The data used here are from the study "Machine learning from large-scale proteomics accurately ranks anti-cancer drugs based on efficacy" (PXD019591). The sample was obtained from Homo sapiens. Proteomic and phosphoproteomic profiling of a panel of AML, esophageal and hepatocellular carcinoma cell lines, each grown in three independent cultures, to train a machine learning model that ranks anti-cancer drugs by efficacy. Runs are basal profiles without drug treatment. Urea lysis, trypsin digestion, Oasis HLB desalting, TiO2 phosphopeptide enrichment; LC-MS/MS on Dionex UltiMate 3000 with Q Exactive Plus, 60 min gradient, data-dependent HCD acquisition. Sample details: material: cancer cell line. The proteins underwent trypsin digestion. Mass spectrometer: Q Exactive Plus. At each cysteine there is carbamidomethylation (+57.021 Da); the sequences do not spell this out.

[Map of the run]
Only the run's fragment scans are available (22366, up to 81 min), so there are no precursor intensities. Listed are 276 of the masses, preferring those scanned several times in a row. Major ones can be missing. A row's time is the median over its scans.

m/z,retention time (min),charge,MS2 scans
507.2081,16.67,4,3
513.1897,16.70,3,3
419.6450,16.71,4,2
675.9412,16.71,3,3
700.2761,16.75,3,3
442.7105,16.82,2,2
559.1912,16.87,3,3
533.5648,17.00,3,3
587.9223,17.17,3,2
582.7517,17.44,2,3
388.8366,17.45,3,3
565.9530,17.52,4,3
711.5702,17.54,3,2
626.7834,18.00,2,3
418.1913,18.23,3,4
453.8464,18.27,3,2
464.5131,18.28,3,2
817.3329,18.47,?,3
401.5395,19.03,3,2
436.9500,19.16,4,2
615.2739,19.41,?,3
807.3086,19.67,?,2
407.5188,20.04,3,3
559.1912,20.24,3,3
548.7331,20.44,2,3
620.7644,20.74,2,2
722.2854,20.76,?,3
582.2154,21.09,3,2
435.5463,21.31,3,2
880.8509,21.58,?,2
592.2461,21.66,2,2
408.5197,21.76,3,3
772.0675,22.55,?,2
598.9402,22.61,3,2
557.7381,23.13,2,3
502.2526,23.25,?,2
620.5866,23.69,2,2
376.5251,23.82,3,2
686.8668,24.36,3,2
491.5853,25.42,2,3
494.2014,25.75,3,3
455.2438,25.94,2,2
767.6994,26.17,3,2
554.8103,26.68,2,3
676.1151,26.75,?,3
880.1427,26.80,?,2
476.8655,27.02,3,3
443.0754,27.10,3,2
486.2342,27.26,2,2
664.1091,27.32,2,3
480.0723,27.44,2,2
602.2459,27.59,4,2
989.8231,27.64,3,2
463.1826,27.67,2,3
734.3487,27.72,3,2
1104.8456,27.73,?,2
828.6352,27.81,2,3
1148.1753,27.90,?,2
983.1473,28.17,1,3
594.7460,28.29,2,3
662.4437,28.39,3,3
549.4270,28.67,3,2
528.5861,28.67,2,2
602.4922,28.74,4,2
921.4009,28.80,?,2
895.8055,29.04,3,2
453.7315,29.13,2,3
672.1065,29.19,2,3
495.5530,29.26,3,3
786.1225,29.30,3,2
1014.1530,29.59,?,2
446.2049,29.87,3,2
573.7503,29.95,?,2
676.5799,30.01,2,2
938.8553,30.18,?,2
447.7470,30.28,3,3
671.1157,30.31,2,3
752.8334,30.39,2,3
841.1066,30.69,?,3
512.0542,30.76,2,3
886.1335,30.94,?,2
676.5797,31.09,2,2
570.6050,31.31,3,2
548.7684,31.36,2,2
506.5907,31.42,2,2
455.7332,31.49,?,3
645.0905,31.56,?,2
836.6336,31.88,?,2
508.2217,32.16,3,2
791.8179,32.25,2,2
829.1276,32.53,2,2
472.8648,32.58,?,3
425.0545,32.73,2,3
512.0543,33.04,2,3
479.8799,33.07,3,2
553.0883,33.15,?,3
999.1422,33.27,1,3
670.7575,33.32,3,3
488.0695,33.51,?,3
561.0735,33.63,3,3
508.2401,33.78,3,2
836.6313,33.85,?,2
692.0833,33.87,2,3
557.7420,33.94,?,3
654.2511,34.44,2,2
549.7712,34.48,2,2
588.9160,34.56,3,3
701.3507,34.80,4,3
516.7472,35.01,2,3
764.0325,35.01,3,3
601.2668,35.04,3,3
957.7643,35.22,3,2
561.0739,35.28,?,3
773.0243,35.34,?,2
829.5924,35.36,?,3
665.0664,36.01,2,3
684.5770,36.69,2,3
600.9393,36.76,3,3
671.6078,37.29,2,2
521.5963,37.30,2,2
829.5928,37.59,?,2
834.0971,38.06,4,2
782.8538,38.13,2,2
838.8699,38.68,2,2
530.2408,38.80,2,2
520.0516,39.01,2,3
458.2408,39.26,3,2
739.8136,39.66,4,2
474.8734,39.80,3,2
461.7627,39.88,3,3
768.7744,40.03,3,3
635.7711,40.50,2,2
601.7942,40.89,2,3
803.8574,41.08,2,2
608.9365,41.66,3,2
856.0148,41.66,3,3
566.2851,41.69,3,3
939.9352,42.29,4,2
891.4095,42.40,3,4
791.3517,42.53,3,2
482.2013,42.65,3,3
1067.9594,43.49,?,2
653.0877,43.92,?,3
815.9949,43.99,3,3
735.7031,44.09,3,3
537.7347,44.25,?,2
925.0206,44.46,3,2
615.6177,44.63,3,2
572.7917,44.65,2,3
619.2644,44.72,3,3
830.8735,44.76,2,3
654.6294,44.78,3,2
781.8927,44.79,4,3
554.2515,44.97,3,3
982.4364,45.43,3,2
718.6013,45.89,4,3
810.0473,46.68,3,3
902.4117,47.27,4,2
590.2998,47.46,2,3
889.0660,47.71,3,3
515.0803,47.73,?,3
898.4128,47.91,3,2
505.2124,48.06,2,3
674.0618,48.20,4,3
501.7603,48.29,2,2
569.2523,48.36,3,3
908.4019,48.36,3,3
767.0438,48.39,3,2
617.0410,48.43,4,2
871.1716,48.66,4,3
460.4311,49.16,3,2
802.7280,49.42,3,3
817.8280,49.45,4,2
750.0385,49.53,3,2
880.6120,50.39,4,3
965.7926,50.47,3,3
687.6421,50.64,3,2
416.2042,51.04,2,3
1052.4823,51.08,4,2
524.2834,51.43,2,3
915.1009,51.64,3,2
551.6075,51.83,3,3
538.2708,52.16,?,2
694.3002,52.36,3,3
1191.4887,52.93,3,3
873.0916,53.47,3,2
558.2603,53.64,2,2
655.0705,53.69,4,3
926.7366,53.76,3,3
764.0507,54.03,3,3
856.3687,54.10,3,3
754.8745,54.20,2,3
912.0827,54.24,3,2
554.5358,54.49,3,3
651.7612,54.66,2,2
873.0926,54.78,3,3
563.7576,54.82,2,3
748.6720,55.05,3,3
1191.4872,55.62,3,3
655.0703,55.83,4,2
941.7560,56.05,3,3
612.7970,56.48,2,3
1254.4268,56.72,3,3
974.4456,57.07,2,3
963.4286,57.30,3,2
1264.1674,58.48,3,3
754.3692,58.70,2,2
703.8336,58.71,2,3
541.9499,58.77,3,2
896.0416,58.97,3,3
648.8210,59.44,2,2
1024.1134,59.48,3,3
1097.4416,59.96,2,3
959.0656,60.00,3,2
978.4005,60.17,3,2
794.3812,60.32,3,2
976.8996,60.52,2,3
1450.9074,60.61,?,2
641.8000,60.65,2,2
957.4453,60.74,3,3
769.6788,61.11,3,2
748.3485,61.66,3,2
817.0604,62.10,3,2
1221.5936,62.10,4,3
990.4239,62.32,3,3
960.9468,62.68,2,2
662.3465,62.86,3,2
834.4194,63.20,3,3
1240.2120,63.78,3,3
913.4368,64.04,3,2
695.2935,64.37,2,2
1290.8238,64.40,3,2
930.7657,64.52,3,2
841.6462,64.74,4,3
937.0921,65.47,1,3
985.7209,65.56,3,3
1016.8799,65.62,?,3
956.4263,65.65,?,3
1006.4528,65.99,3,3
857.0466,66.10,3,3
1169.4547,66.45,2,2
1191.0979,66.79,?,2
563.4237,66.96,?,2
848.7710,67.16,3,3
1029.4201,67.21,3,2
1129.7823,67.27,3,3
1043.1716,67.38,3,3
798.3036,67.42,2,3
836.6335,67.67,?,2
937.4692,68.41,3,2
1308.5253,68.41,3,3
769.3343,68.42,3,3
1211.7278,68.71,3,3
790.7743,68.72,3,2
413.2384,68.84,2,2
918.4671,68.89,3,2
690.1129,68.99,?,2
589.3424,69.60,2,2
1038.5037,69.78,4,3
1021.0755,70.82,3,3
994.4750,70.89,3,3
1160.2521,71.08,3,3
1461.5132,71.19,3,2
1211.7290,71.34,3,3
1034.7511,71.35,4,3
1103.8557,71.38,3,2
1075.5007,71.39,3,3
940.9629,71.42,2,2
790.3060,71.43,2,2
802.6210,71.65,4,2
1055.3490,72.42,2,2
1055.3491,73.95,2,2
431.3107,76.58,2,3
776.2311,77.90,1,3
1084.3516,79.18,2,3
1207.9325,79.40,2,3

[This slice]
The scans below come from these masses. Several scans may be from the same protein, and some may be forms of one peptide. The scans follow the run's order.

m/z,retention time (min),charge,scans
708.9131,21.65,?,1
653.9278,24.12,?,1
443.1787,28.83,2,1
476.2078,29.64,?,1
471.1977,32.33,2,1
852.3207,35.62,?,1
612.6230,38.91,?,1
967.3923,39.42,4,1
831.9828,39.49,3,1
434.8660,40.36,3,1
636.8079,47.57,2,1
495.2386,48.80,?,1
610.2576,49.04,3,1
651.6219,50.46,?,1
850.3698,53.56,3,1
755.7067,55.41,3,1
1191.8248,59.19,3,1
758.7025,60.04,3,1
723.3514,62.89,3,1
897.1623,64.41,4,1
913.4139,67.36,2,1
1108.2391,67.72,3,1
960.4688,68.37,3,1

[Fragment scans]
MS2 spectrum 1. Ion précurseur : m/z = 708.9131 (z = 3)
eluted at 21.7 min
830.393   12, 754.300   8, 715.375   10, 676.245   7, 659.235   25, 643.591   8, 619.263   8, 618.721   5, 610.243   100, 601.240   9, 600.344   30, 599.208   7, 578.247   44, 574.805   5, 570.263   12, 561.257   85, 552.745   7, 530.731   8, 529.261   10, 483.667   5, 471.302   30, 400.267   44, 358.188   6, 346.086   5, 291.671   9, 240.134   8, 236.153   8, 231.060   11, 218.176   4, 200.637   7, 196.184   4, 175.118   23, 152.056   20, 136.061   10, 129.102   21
Matches:
* KQDS(ph)S(ph)DEDDDDDEAPKR 0.90
From: Chromodomain-helicase-DNA-binding protein 2 (CHD2, O14647)
Annotated peaks: [(400.267, "y3"), (600.344, "y5"), (471.302, "y4"), (175.118, "y1"), (830.393, "y7"), (715.375, "y6"), (291.671, "y5-H2O^2"), (530.731, "y9^2"), (236.153, "y4^2"), (240.134, "b2-NH3"), (676.245, "p-H3PO4^3"), (200.637, "y3^2"), (358.188, "y6^2"), (346.086, "internal-DDD")]

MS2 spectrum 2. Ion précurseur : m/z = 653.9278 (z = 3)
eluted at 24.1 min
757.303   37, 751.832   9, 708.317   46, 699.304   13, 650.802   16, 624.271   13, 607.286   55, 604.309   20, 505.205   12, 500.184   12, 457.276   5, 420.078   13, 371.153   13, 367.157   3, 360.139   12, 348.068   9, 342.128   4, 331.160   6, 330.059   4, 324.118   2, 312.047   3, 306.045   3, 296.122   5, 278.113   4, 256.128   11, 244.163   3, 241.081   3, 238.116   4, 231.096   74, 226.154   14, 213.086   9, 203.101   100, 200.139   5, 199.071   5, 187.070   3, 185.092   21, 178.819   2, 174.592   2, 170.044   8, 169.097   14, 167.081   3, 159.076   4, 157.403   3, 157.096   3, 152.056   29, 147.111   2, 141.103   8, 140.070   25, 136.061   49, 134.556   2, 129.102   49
Matches:
* TEESPAS(ph)DEAGEKEAKSD 0.30
* TEESPASDEAGEKEAKS(ph)D 0.30
Same sequence; the site is what is uncertain.
From: Non-histone chromosomal protein HMG-14 (HMGN1, P05114), if the peptide is right
Annotated peaks (first sequence): [(203.101, "a2"), (231.096, "b2"), (708.317, "y14-H3PO4^2"), (757.303, "y14^2"), (185.092, "internal-SP"), (169.097, "internal-PA"), (624.271, "y12-H3PO4^2"), (360.139, "b3"), (256.128, "internal-SPA"), (213.086, "b2-H2O"), (751.832, "y15-H3PO4^2"), (141.103, "internal-PA-CO"), (331.160, "y3-H2O"), (200.139, "internal-AK"), (457.276, "internal-KEAK"), (342.128, "b3-H2O"), (159.076, "internal-GE-CO"), (238.116, "internal-SPA-H2O"), (187.070, "internal-GE"), (157.096, "internal-SP-CO"), (167.081, "internal-SP-H2O")]

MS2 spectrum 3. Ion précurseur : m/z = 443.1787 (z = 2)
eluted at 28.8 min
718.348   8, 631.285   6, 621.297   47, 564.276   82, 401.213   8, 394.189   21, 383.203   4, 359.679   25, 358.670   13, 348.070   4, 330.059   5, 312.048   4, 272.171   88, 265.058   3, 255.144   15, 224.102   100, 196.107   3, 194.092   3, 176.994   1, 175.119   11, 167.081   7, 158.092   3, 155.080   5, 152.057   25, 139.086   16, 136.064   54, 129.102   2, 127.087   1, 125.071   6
Matches:
* S(ph)PGYEPR 0.99
From: Zinc finger protein 768 (ZNF768, Q9H5H4)
Annotated peaks: [(224.102, "b3-H3PO4"), (272.171, "y2"), (564.276, "y4"), (621.297, "y5"), (359.679, "y6^2"), (394.189, "p-H3PO4^2"), (255.144, "y2-NH3"), (175.119, "y1"), (718.348, "y6"), (401.213, "y3"), (167.081, "b2-H3PO4"), (155.080, "internal-PG"), (383.203, "y3-H2O"), (265.058, "b2"), (158.092, "y1-NH3"), (127.087, "internal-PG-CO")]

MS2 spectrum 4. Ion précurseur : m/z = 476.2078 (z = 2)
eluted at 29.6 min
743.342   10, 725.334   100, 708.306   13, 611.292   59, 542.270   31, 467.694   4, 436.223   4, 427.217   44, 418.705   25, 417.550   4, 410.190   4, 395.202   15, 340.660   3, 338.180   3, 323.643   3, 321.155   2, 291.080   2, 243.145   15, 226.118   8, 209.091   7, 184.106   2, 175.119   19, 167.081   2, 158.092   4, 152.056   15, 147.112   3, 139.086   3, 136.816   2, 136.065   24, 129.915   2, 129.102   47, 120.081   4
Matches:
* KNS(ph)FGYR 0.99
From: La-related protein 4B (LARP4B, Q92615)
Annotated peaks: [(725.334, "y6-H3PO4"), (611.292, "y5-H3PO4"), (427.217, "p-H3PO4^2"), (542.270, "y4"), (175.119, "y1"), (395.202, "y3"), (243.145, "b2"), (226.118, "b2-NH3"), (158.092, "y1-NH3"), (120.081, "imm(F)"), (467.694, "p-NH3^2"), (338.180, "y2"), (321.155, "y2-NH3")]

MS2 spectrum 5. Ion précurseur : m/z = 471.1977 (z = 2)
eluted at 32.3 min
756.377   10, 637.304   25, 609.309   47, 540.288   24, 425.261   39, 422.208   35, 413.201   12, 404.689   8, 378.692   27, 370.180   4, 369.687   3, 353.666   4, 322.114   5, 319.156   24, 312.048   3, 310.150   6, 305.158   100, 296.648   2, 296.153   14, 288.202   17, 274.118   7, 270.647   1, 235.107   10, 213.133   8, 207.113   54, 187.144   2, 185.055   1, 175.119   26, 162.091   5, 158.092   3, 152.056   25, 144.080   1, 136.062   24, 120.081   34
Matches:
* SFS(ph)DHIR 0.99
From: Isoform 6 of Rho GTPase-activating protein 7 (DLC1, Q96QB1-6)
Annotated peaks: [(305.158, "y5-H3PO4^2"), (207.113, "a2"), (609.309, "y5-H3PO4"), (425.261, "y3"), (422.208, "p-H3PO4^2"), (120.081, "imm(F)"), (378.692, "y6-H3PO4^2"), (175.119, "y1"), (540.288, "y4"), (288.202, "y2"), (756.377, "y6-H3PO4"), (235.107, "b2"), (158.092, "y1-NH3"), (270.647, "y4^2")]

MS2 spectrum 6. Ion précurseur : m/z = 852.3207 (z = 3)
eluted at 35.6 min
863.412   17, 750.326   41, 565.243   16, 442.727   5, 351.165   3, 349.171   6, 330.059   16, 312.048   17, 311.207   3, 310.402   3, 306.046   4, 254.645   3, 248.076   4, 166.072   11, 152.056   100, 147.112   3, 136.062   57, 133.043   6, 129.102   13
Matches:
* ERDS(ph)ELSDTDSGCCLGQSESDK 0.15
* ERDSELS(ph)DTDSGCCLGQSESDK 0.15
* ERDSELSDTDS(ph)GCCLGQSESDK 0.15
* ERDSELSDT(ph)DSGCCLGQSESDK 0.10
Same sequence; the site is what is uncertain.
From: E3 ubiquitin-protein ligase UHRF1 (UHRF1, Q96T88), if the peptide is right
Annotated peaks (first sequence): [(750.326, "y7"), (863.412, "y8"), (565.243, "y5"), (129.102, "y1-H2O"), (349.171, "y3"), (133.043, "imm(C(cam))"), (147.112, "y1")]

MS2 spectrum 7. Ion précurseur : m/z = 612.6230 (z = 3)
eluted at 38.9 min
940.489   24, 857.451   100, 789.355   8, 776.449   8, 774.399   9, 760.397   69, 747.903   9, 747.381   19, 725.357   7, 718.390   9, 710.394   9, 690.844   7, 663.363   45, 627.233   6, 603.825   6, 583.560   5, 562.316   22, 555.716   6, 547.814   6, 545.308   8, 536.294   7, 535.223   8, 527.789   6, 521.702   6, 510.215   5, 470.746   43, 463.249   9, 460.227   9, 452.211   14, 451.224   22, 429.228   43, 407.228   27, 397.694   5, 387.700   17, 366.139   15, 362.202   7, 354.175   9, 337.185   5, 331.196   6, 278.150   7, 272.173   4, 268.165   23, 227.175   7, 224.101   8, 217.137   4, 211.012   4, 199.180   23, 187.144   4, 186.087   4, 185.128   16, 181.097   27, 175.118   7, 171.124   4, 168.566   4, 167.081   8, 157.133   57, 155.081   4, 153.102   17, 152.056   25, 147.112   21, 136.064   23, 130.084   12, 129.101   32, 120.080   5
Matches:
* RSS(ph)FSEGQTLTVTSGAK 0.35
* RS(ph)SFSEGQTLTVTSGAK 0.30
* RSSFS(ph)EGQTLTVTSGAK 0.15
* RSSFSEGQT(ph)LTVTSGAK 0.05
Same sequence; the site is what is uncertain.
From: Run domain Beclin-1-interacting and cysteine-rich domain-containing protein (RUBCN, Q92622)
Annotated peaks (first sequence): [(663.363, "y7"), (129.101, "y1-H2O"), (562.316, "y6"), (147.112, "y1"), (130.084, "y1-NH3"), (463.249, "y5"), (460.227, "b4-H3PO4"), (776.449, "y8"), (362.202, "y4"), (521.702, "b9-H2O^2"), (120.080, "imm(F)")]

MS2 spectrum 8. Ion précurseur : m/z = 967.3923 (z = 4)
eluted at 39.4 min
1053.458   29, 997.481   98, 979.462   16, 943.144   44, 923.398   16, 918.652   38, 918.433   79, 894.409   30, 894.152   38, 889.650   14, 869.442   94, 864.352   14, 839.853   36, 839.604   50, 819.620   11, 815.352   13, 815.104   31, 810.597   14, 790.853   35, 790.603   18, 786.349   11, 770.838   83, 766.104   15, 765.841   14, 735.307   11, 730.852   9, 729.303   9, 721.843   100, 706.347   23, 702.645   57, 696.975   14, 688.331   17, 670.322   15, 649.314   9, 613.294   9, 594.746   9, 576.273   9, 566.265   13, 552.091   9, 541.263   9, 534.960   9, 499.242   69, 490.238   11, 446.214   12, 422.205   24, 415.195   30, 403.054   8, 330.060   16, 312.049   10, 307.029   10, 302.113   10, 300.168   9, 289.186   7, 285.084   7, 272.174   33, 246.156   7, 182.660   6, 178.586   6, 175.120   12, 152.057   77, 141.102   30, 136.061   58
Matches:
* IWDPTPSHT(ph)PAGAAT(ph)PGRGDT(ph)PGHAT(ph)PGHGGATSSAR 0.30
* IWDPTPS(ph)HT(ph)PAGAATPGRGDT(ph)PGHAT(ph)PGHGGATSSAR 0.15
* IWDPTPS(ph)HTPAGAAT(ph)PGRGDT(ph)PGHAT(ph)PGHGGATSSAR 0.15
* IWDPT(ph)PSHT(ph)PAGAATPGRGDT(ph)PGHAT(ph)PGHGGATSSAR 0.10
Same sequence; the site is what is uncertain.
From: Splicing factor 3B subunit 1 (SF3B1, O75533), if the peptide is right
Annotated peaks (first sequence): [(721.843, "y16-H3PO4^2"), (997.481, "y11"), (770.838, "y16^2"), (499.242, "y11^2"), (272.174, "a2"), (415.195, "b3"), (1053.458, "y22-H3PO4^2"), (422.205, "y9^2"), (706.347, "y8"), (688.331, "y8-H2O"), (979.462, "y11-H2O"), (175.120, "y1"), (735.307, "y22^3"), (490.238, "y11-H2O^2"), (576.273, "y13-H3PO4^2"), (649.314, "y7"), (300.168, "b2"), (613.294, "b5"), (246.156, "y2")]

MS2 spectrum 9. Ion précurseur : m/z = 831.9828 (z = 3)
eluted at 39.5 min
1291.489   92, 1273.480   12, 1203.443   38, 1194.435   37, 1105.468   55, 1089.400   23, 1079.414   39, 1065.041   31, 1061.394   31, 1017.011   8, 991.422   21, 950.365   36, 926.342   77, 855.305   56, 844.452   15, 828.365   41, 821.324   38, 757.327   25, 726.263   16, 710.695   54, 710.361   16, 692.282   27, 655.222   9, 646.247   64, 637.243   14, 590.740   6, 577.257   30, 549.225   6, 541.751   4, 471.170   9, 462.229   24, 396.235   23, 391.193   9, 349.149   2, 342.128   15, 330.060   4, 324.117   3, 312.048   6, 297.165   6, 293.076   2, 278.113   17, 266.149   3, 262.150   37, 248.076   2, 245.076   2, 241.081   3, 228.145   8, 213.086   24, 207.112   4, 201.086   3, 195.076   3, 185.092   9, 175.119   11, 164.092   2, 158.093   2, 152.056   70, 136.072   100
Matches:
* RASVCAEAY(ph)N(deam)PDEEEDDAESR 0.90
From: cAMP-dependent protein kinase type II-beta regulatory subunit (PRKAR2B, P31323)
Annotated peaks: [(1291.489, "y11"), (646.247, "y11^2"), (828.365, "b8-NH3"), (1079.414, "y9"), (1203.443, "b10"), (821.324, "y7"), (262.150, "y2"), (1194.435, "y10"), (950.365, "y8"), (1061.394, "y9-H2O"), (577.257, "y5"), (692.282, "y6"), (757.327, "b7-NH3"), (213.086, "internal-N(deam)P"), (462.229, "y4"), (396.235, "b4-H2O"), (342.128, "internal-PDE"), (637.243, "y11-H2O^2"), (1273.480, "y11-H2O"), (175.119, "y1"), (471.170, "internal-PDEE"), (391.193, "y3"), (185.092, "internal-N(deam)P-CO"), (228.145, "b2"), (297.165, "b3-H2O"), (201.086, "internal-AE"), (324.117, "internal-PDE-H2O"), (245.076, "internal-DE"), (158.093, "b3^2")]

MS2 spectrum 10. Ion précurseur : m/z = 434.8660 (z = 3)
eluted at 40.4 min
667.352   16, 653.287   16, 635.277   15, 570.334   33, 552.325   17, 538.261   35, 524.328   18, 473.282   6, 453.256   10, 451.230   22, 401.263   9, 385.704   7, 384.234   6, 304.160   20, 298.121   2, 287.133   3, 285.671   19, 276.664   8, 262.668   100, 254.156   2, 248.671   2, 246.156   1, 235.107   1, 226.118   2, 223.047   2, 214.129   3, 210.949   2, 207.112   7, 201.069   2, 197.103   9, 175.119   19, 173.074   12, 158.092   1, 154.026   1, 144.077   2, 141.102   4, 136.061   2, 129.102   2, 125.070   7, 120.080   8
Matches:
* GRLGS(ph)VDSFER 0.99
From: TBC1 domain family member 4 (TBC1D4, O60343)
Annotated peaks: [(538.261, "y4"), (451.230, "y3"), (304.160, "y2"), (175.119, "y1"), (552.325, "b6-H3PO4"), (667.352, "b7-H3PO4"), (653.287, "y5"), (635.277, "y5-H2O"), (453.256, "b5-H3PO4"), (197.103, "b2-NH3"), (120.080, "imm(F)"), (276.664, "b6-H3PO4^2"), (207.112, "internal-SF-CO"), (384.234, "b4"), (287.133, "y2-NH3"), (214.129, "b2"), (226.118, "y3^2"), (158.092, "y1-NH3"), (235.107, "internal-SF")]

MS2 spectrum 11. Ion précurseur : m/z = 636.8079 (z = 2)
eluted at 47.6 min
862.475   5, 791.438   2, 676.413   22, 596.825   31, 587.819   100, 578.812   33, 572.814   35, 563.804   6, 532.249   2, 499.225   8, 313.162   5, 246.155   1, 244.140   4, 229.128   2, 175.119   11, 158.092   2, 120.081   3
Matches:
* RSS(ph)ADFGLLAR 0.90
* RS(ph)SADFGLLAR 0.05
Same sequence; the site is what is uncertain.
From: Exocyst complex component 3-like protein 2 (EXOC3L2, Q2M3D2)
Annotated peaks (first sequence): [(587.819, "p-H3PO4^2"), (676.413, "y6"), (175.119, "y1"), (499.225, "b5-H3PO4"), (862.475, "y8"), (313.162, "b3-H3PO4"), (244.140, "b2"), (120.081, "imm(F)"), (791.438, "y7"), (229.128, "y2-NH3"), (158.092, "y1-NH3"), (246.155, "y2")]

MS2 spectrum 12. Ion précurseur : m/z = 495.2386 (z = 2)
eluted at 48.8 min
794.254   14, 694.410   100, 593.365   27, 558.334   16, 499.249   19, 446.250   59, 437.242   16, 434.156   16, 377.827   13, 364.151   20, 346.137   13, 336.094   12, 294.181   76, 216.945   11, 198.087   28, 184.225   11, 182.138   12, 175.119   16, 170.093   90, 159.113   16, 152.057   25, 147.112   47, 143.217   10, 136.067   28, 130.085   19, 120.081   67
Matches:
* GS(ph)ATSLVFK 0.98
From: Poly(ADP-ribose) glycohydrolase (PARG, Q86W56)
Annotated peaks: [(694.410, "y6"), (294.181, "y2"), (120.081, "imm(F)"), (446.250, "p-H3PO4^2"), (147.112, "y1"), (198.087, "b3-H3PO4"), (593.365, "y5"), (130.085, "y1-NH3"), (499.249, "b6-H3PO4")]

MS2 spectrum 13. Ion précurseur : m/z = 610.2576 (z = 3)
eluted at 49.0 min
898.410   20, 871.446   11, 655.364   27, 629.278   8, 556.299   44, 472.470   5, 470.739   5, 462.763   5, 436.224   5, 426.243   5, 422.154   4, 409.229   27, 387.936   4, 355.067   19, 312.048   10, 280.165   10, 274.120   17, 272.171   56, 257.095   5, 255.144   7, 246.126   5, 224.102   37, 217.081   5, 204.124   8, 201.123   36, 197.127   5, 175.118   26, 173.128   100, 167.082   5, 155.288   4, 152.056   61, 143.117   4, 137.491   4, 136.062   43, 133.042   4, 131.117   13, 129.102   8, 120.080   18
Matches:
* SILCS(ph)DSDSEVFHPR 0.65
* SILCSDS(ph)DSEVFHPR 0.30
Same sequence; the site is what is uncertain.
From: Uncharacterized protein KIAA0232 (KIAA0232, Q92628)
Annotated peaks (first sequence): [(173.128, "a2"), (272.171, "y2"), (556.299, "y4"), (201.123, "b2"), (409.229, "y3"), (655.364, "y5"), (175.118, "y1"), (120.080, "imm(F)"), (274.120, "internal-LC"), (871.446, "y7"), (629.278, "y11-H3PO4^2"), (255.144, "y2-NH3"), (436.224, "y7^2"), (217.081, "internal-SE"), (246.126, "internal-LC-CO"), (133.042, "imm(C(cam))")]

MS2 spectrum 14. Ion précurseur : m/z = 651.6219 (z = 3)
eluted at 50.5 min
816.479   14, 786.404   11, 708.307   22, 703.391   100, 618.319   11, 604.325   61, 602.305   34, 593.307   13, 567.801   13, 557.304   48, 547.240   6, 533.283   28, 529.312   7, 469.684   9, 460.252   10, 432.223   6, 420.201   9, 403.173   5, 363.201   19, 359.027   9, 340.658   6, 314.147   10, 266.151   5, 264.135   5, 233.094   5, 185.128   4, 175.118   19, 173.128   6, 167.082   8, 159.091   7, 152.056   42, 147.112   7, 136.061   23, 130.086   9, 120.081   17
Matches:
* HS(ph)NSNSVDDTIVALNMR 0.35
* HSNSNS(ph)VDDTIVALNMR 0.35
* HSNS(ph)NSVDDTIVALNMR 0.25
Same sequence; the site is what is uncertain.
From: Nuclear pore complex protein Nup98-Nup96 (NUP98, P52948)
Annotated peaks (first sequence): [(703.391, "y6"), (604.325, "y5"), (533.283, "y4"), (708.307, "b7-H3PO4"), (175.118, "y1"), (816.479, "y7"), (420.201, "y3"), (469.684, "b9-H3PO4^2"), (403.173, "y3-NH3"), (185.128, "internal-AL")]

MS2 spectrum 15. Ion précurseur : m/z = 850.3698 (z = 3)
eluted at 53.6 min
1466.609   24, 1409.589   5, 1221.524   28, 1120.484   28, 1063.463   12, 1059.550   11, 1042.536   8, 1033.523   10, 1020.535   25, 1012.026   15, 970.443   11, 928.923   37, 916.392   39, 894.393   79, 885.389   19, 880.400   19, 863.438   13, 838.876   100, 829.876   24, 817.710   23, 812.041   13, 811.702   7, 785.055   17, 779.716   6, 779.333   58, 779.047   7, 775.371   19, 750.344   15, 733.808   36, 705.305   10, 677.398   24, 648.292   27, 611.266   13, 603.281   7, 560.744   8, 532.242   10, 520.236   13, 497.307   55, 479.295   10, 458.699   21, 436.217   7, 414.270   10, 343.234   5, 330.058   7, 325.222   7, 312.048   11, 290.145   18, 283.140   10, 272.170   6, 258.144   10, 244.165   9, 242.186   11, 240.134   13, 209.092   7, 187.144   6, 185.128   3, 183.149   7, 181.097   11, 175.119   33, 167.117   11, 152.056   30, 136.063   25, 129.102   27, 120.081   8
Matches:
* KLTAT(ph)PT(ph)PLGGMTGFHMQTEDR 0.99
From: Splicing factor 3B subunit 1 (SF3B1, O75533)
Annotated peaks: [(838.876, "y15^2"), (779.333, "y6"), (497.307, "b5-H3PO4"), (916.392, "y7"), (928.923, "y17-H3PO4^2"), (733.808, "y13^2"), (175.119, "y1"), (1120.484, "y9"), (1221.524, "y10"), (648.292, "y5"), (829.876, "y15-H2O^2"), (1466.609, "y13"), (817.710, "p-H3PO4^3"), (458.699, "y7^2"), (880.400, "y16-H3PO4^2"), (775.371, "b7-H3PO4"), (290.145, "y2"), (611.266, "y10^2"), (520.236, "y4"), (1063.463, "y8"), (242.186, "b2"), (414.270, "b4"), (705.305, "y12^2"), (1042.536, "b10-H3PO4"), (560.744, "y9^2"), (120.081, "imm(F)"), (325.222, "b3-H2O"), (1409.589, "y12"), (343.234, "b3")]

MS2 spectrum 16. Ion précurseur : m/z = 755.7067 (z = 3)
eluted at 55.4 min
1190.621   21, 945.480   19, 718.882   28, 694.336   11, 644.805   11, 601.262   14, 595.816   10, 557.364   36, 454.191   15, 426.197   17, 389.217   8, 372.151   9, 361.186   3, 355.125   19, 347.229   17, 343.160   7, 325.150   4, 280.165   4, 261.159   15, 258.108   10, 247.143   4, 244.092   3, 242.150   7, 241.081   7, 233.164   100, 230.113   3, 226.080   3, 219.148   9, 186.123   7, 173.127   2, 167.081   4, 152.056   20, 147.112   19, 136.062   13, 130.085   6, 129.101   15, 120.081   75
Matches:
* FIQENVFVAANHNGS(ph)PLSIK 0.90
From: Uridine 5'-monophosphate synthase (UMPS, P11172)
Annotated peaks: [(233.164, "a2"), (120.081, "imm(F)"), (557.364, "y5"), (718.882, "y14-H3PO4^2"), (1190.621, "y12-H3PO4"), (147.112, "y1"), (347.229, "y3"), (129.101, "y1-H2O"), (261.159, "b2"), (644.805, "y12^2"), (694.336, "y13^2"), (595.816, "y12-H3PO4^2"), (258.108, "internal-QE"), (372.151, "internal-QEN"), (219.148, "internal-VF-CO"), (389.217, "b3"), (242.150, "internal-IQ"), (343.160, "internal-ENV"), (130.085, "y1-NH3"), (325.150, "internal-ENV-H2O"), (247.143, "internal-VF"), (361.186, "internal-NVF"), (230.113, "internal-QE-CO"), (226.080, "internal-EN-H2O"), (244.092, "internal-EN")]

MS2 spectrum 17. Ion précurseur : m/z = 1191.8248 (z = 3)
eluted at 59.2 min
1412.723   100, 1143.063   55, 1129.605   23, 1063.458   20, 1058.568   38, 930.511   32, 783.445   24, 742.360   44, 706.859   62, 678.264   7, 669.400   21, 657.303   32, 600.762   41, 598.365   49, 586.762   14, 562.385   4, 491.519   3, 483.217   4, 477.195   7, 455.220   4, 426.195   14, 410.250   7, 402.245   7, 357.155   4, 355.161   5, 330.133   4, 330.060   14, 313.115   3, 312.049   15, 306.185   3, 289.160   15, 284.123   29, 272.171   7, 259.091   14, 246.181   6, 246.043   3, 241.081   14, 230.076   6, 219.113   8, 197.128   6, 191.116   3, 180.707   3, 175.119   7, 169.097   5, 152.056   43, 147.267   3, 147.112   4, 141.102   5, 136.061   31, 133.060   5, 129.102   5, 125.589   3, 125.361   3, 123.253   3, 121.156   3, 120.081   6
Matches:
* FAEEPMQS(ph)DSEDGEEEEAAPADAGAFNAPVINR 0.55
* FAEEPMQSDS(ph)EDGEEEEAAPADAGAFNAPVINR 0.35
Same sequence; the site is what is uncertain.
From: cAMP-dependent protein kinase type II-beta regulatory subunit (PRKAR2B, P31323)
Annotated peaks (first sequence): [(1412.723, "y14"), (706.859, "y14^2"), (598.365, "y5"), (1058.568, "y10"), (930.511, "y8"), (284.123, "internal-PAD"), (783.445, "y7"), (1129.605, "y11"), (669.400, "y6"), (289.160, "y2"), (259.091, "internal-EE"), (241.081, "internal-EE-H2O"), (219.113, "b2"), (402.245, "y3"), (175.119, "y1"), (477.195, "b4"), (120.081, "imm(F)"), (197.128, "internal-PV"), (355.161, "internal-APAD"), (141.102, "internal-AP-CO"), (169.097, "internal-AP"), (483.217, "internal-PADAGA"), (357.155, "internal-PMQ"), (191.116, "a2")]

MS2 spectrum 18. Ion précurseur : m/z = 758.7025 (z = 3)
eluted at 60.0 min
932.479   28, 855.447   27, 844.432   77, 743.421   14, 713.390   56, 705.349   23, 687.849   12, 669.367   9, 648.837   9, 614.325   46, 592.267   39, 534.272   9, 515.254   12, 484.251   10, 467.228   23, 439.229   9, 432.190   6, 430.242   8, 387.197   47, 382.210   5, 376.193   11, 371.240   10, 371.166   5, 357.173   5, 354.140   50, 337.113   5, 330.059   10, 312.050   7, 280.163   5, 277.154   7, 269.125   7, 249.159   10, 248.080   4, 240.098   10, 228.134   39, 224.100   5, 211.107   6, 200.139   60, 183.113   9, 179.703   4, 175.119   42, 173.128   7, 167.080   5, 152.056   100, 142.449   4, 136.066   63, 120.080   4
Matches:
* QQNLPTVTS(ph)PGNLMVVQPDR 0.70
* QQNLPT(ph)VTSPGNLMVVQPDR 0.10
* QQNLPTVT(ph)SPGNLMVVQPDR 0.10
Same sequence; the site is what is uncertain.
From: Phosphoinositide 3-kinase adapter protein 1 (PIK3AP1, Q6ZUJ8)
Annotated peaks (first sequence): [(844.432, "y7"), (713.390, "y6"), (354.140, "b3-NH3"), (387.197, "y3"), (614.325, "y5"), (175.119, "y1"), (467.228, "b4-NH3"), (515.254, "y4"), (240.098, "b2-NH3"), (484.251, "b4"), (269.125, "internal-PGN"), (382.210, "internal-PGNL"), (371.166, "b3")]

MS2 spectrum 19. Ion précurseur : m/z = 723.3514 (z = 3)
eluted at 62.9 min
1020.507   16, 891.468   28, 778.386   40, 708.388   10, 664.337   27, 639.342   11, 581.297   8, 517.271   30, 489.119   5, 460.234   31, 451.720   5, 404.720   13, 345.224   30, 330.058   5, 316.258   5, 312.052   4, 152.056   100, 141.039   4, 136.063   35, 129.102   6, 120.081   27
Matches:
* KPANDITS(ph)QLEINFGDLGR 0.60
* KPANDIT(ph)SQLEINFGDLGR 0.30
Same sequence; the site is what is uncertain.
From: SERPINE1 mRNA-binding protein 1 (SERBP1, Q8NC51)
Annotated peaks (first sequence): [(778.386, "y7"), (517.271, "y5"), (345.224, "y3"), (891.468, "y8"), (664.337, "y6"), (120.081, "imm(F)"), (1020.507, "y9"), (639.342, "b6")]

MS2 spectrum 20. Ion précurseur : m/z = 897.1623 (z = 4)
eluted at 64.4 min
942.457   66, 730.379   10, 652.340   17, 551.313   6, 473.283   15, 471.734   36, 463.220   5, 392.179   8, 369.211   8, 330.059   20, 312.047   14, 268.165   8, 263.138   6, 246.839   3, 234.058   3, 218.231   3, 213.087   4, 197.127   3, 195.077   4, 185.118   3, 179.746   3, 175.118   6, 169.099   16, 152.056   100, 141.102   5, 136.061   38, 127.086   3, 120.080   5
Matches:
* GPSPLVTMT(ph)PAVPAVTPVDEESSDGEPDQEAVQR 0.30
* GPSPLVTMTPAVPAVT(ph)PVDEESSDGEPDQEAVQR 0.10
* GPS(ph)PLVTMTPAVPAVTPVDEESSDGEPDQEAVQR 0.05
* GPSPLVT(ph)MTPAVPAVTPVDEESSDGEPDQEAVQR 0.05
Same sequence; the site is what is uncertain.
From: a variant or close relative of Serine/threonine-protein kinase SIK3 (SIK3, Q9Y2K2), if the peptide is right
Annotated peaks (first sequence): [(942.457, "y8"), (471.734, "y8^2"), (473.283, "y4"), (730.379, "y6"), (268.165, "internal-PAV"), (369.211, "internal-PAVT"), (551.313, "b6"), (175.118, "y1"), (463.220, "y8-NH3^2"), (127.086, "a2")]

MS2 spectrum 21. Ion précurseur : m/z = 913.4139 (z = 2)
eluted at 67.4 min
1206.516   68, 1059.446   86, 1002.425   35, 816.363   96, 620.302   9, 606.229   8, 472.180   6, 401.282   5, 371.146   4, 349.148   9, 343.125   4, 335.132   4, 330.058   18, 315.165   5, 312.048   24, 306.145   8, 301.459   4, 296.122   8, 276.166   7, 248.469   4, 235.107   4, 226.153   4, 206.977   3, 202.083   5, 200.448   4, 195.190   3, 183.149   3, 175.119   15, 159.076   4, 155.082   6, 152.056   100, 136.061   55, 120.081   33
Matches:
* SAFSNLFGGEPLSY(ph)TR 0.95
From: Transferrin receptor protein 1 (TFRC, P02786)
Annotated peaks: [(816.363, "y6"), (1059.446, "y9"), (1206.516, "y10"), (1002.425, "y8"), (120.081, "imm(F)"), (175.119, "y1"), (349.148, "internal-FSN"), (620.302, "b6"), (606.229, "y4"), (306.145, "b3"), (276.166, "y2"), (315.165, "internal-SNL"), (202.083, "internal-SN"), (235.107, "internal-FS"), (159.076, "b2")]

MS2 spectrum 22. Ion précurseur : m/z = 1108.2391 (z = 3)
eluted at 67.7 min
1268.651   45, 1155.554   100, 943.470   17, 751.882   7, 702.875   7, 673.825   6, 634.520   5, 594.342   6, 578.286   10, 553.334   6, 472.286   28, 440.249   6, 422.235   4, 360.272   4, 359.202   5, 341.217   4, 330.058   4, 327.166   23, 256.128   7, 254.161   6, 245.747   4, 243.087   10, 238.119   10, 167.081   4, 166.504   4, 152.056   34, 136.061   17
Matches:
* RPLSAS(ph)LGQLNEVGLPSAAILPDEGAVDLPSR 0.45
* RPLS(ph)ASLGQLNEVGLPSAAILPDEGAVDLPSR 0.45
Same sequence; the site is what is uncertain.
From: Roquin-1 (RC3H1, Q5TC82)
Annotated peaks (first sequence): [(1155.554, "y11"), (1268.651, "y12"), (472.286, "y4"), (327.166, "internal-PSAA"), (943.470, "y9"), (238.119, "internal-PSA-H2O"), (578.286, "y11^2"), (702.875, "b14-H3PO4^2"), (751.882, "b14^2"), (256.128, "internal-PSA"), (673.825, "b12^2"), (440.249, "internal-PSAAI"), (553.334, "internal-PSAAIL"), (594.342, "b6-H3PO4"), (254.161, "b2"), (359.202, "y3")]

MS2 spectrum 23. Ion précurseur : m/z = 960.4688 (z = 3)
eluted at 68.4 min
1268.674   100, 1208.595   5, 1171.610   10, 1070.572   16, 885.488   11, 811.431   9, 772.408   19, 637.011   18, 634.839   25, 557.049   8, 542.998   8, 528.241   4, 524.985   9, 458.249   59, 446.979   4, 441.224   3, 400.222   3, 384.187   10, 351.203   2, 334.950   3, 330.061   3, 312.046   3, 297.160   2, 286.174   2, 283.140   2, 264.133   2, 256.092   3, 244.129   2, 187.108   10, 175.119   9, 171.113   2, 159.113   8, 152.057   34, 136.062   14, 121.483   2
Matches:
* SVVNS(ph)ITGSSNVGDTLPTGQLSNIPWR 0.30
* SVVNSITGSS(ph)NVGDTLPTGQLSNIPWR 0.15
* SVVNSITGS(ph)SNVGDTLPTGQLSNIPWR 0.15
* SVVNSIT(ph)GSSNVGDTLPTGQLSNIPWR 0.15
Same sequence; the site is what is uncertain.
From: AP-3 complex subunit mu-1 (AP3M1, Q9Y2T2), if the peptide is right
Annotated peaks (first sequence): [(1268.674, "y11"), (458.249, "y3"), (634.839, "y11^2"), (772.408, "y6"), (1070.572, "y9"), (885.488, "y7"), (1171.610, "y10"), (187.108, "b2"), (384.187, "internal-PTGQ"), (175.119, "y1"), (159.113, "a2"), (400.222, "b4"), (441.224, "y3-NH3"), (286.174, "b3")]

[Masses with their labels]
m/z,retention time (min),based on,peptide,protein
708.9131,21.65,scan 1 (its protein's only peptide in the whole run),KQDS(ph)S(ph)DEDDDDDEAPKR,CHD2 (rests on one peptide)
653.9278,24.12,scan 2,TEESPAS(ph)DEAGEKEAKSD (only a guess),"HMGN1, if the peptide is right"
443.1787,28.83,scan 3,S(ph)PGYEPR,ZNF768
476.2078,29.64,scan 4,KNS(ph)FGYR,LARP4B
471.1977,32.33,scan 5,SFS(ph)DHIR,DLC1
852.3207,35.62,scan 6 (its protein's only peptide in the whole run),ERDS(ph)ELSDTDSGCCLGQSESDK (only a guess),"UHRF1, if the peptide is right (rests on one peptide)"
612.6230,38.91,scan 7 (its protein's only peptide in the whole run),RSS(ph)FSEGQTLTVTSGAK (site uncertain),RUBCN (rests on one peptide)
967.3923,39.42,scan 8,IWDPTPSHT(ph)PAGAAT(ph)PGRGDT(ph)PGHAT(ph)PGHGGATSSAR (only a guess),"SF3B1, if the peptide is right"
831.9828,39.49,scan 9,RASVCAEAY(ph)N(deam)PDEEEDDAESR,PRKAR2B
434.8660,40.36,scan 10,GRLGS(ph)VDSFER,TBC1D4
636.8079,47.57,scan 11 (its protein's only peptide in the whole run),RSS(ph)ADFGLLAR (site uncertain),EXOC3L2 (rests on one peptide)
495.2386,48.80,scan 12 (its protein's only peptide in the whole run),GS(ph)ATSLVFK,PARG (rests on one peptide)
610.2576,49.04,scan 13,SILCS(ph)DSDSEVFHPR (site uncertain),KIAA0232
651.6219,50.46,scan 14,HS(ph)NSNSVDDTIVALNMR (site uncertain),NUP98
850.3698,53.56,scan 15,KLTAT(ph)PT(ph)PLGGMTGFHMQTEDR,SF3B1
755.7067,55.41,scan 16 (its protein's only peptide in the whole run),FIQENVFVAANHNGS(ph)PLSIK,UMPS (rests on one peptide)
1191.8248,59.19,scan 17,FAEEPMQS(ph)DSEDGEEEEAAPADAGAFNAPVINR (site uncertain),PRKAR2B
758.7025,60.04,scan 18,QQNLPTVTS(ph)PGNLMVVQPDR (site uncertain),PIK3AP1
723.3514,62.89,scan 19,KPANDITS(ph)QLEINFGDLGR (site uncertain),SERBP1
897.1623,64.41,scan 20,GPSPLVTMT(ph)PAVPAVTPVDEESSDGEPDQEAVQR (only a guess),"a variant or close relative of SIK3, if the peptide is right"
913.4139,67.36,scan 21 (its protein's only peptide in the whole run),SAFSNLFGGEPLSY(ph)TR,TFRC (rests on one peptide)
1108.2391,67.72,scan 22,RPLSAS(ph)LGQLNEVGLPSAAILPDEGAVDLPSR (site uncertain),RC3H1
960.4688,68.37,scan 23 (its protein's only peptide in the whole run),SVVNS(ph)ITGSSNVGDTLPTGQLSNIPWR (only a guess),"AP3M1, if the peptide is right (rests on one peptide)"

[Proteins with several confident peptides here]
- Scans 9 and 17: 2 peptides of cAMP-dependent protein kinase type II-beta regulatory subunit (PRKAR2B, P31323). These scans cover residues 76-108 and 112-132 of its 418 residues.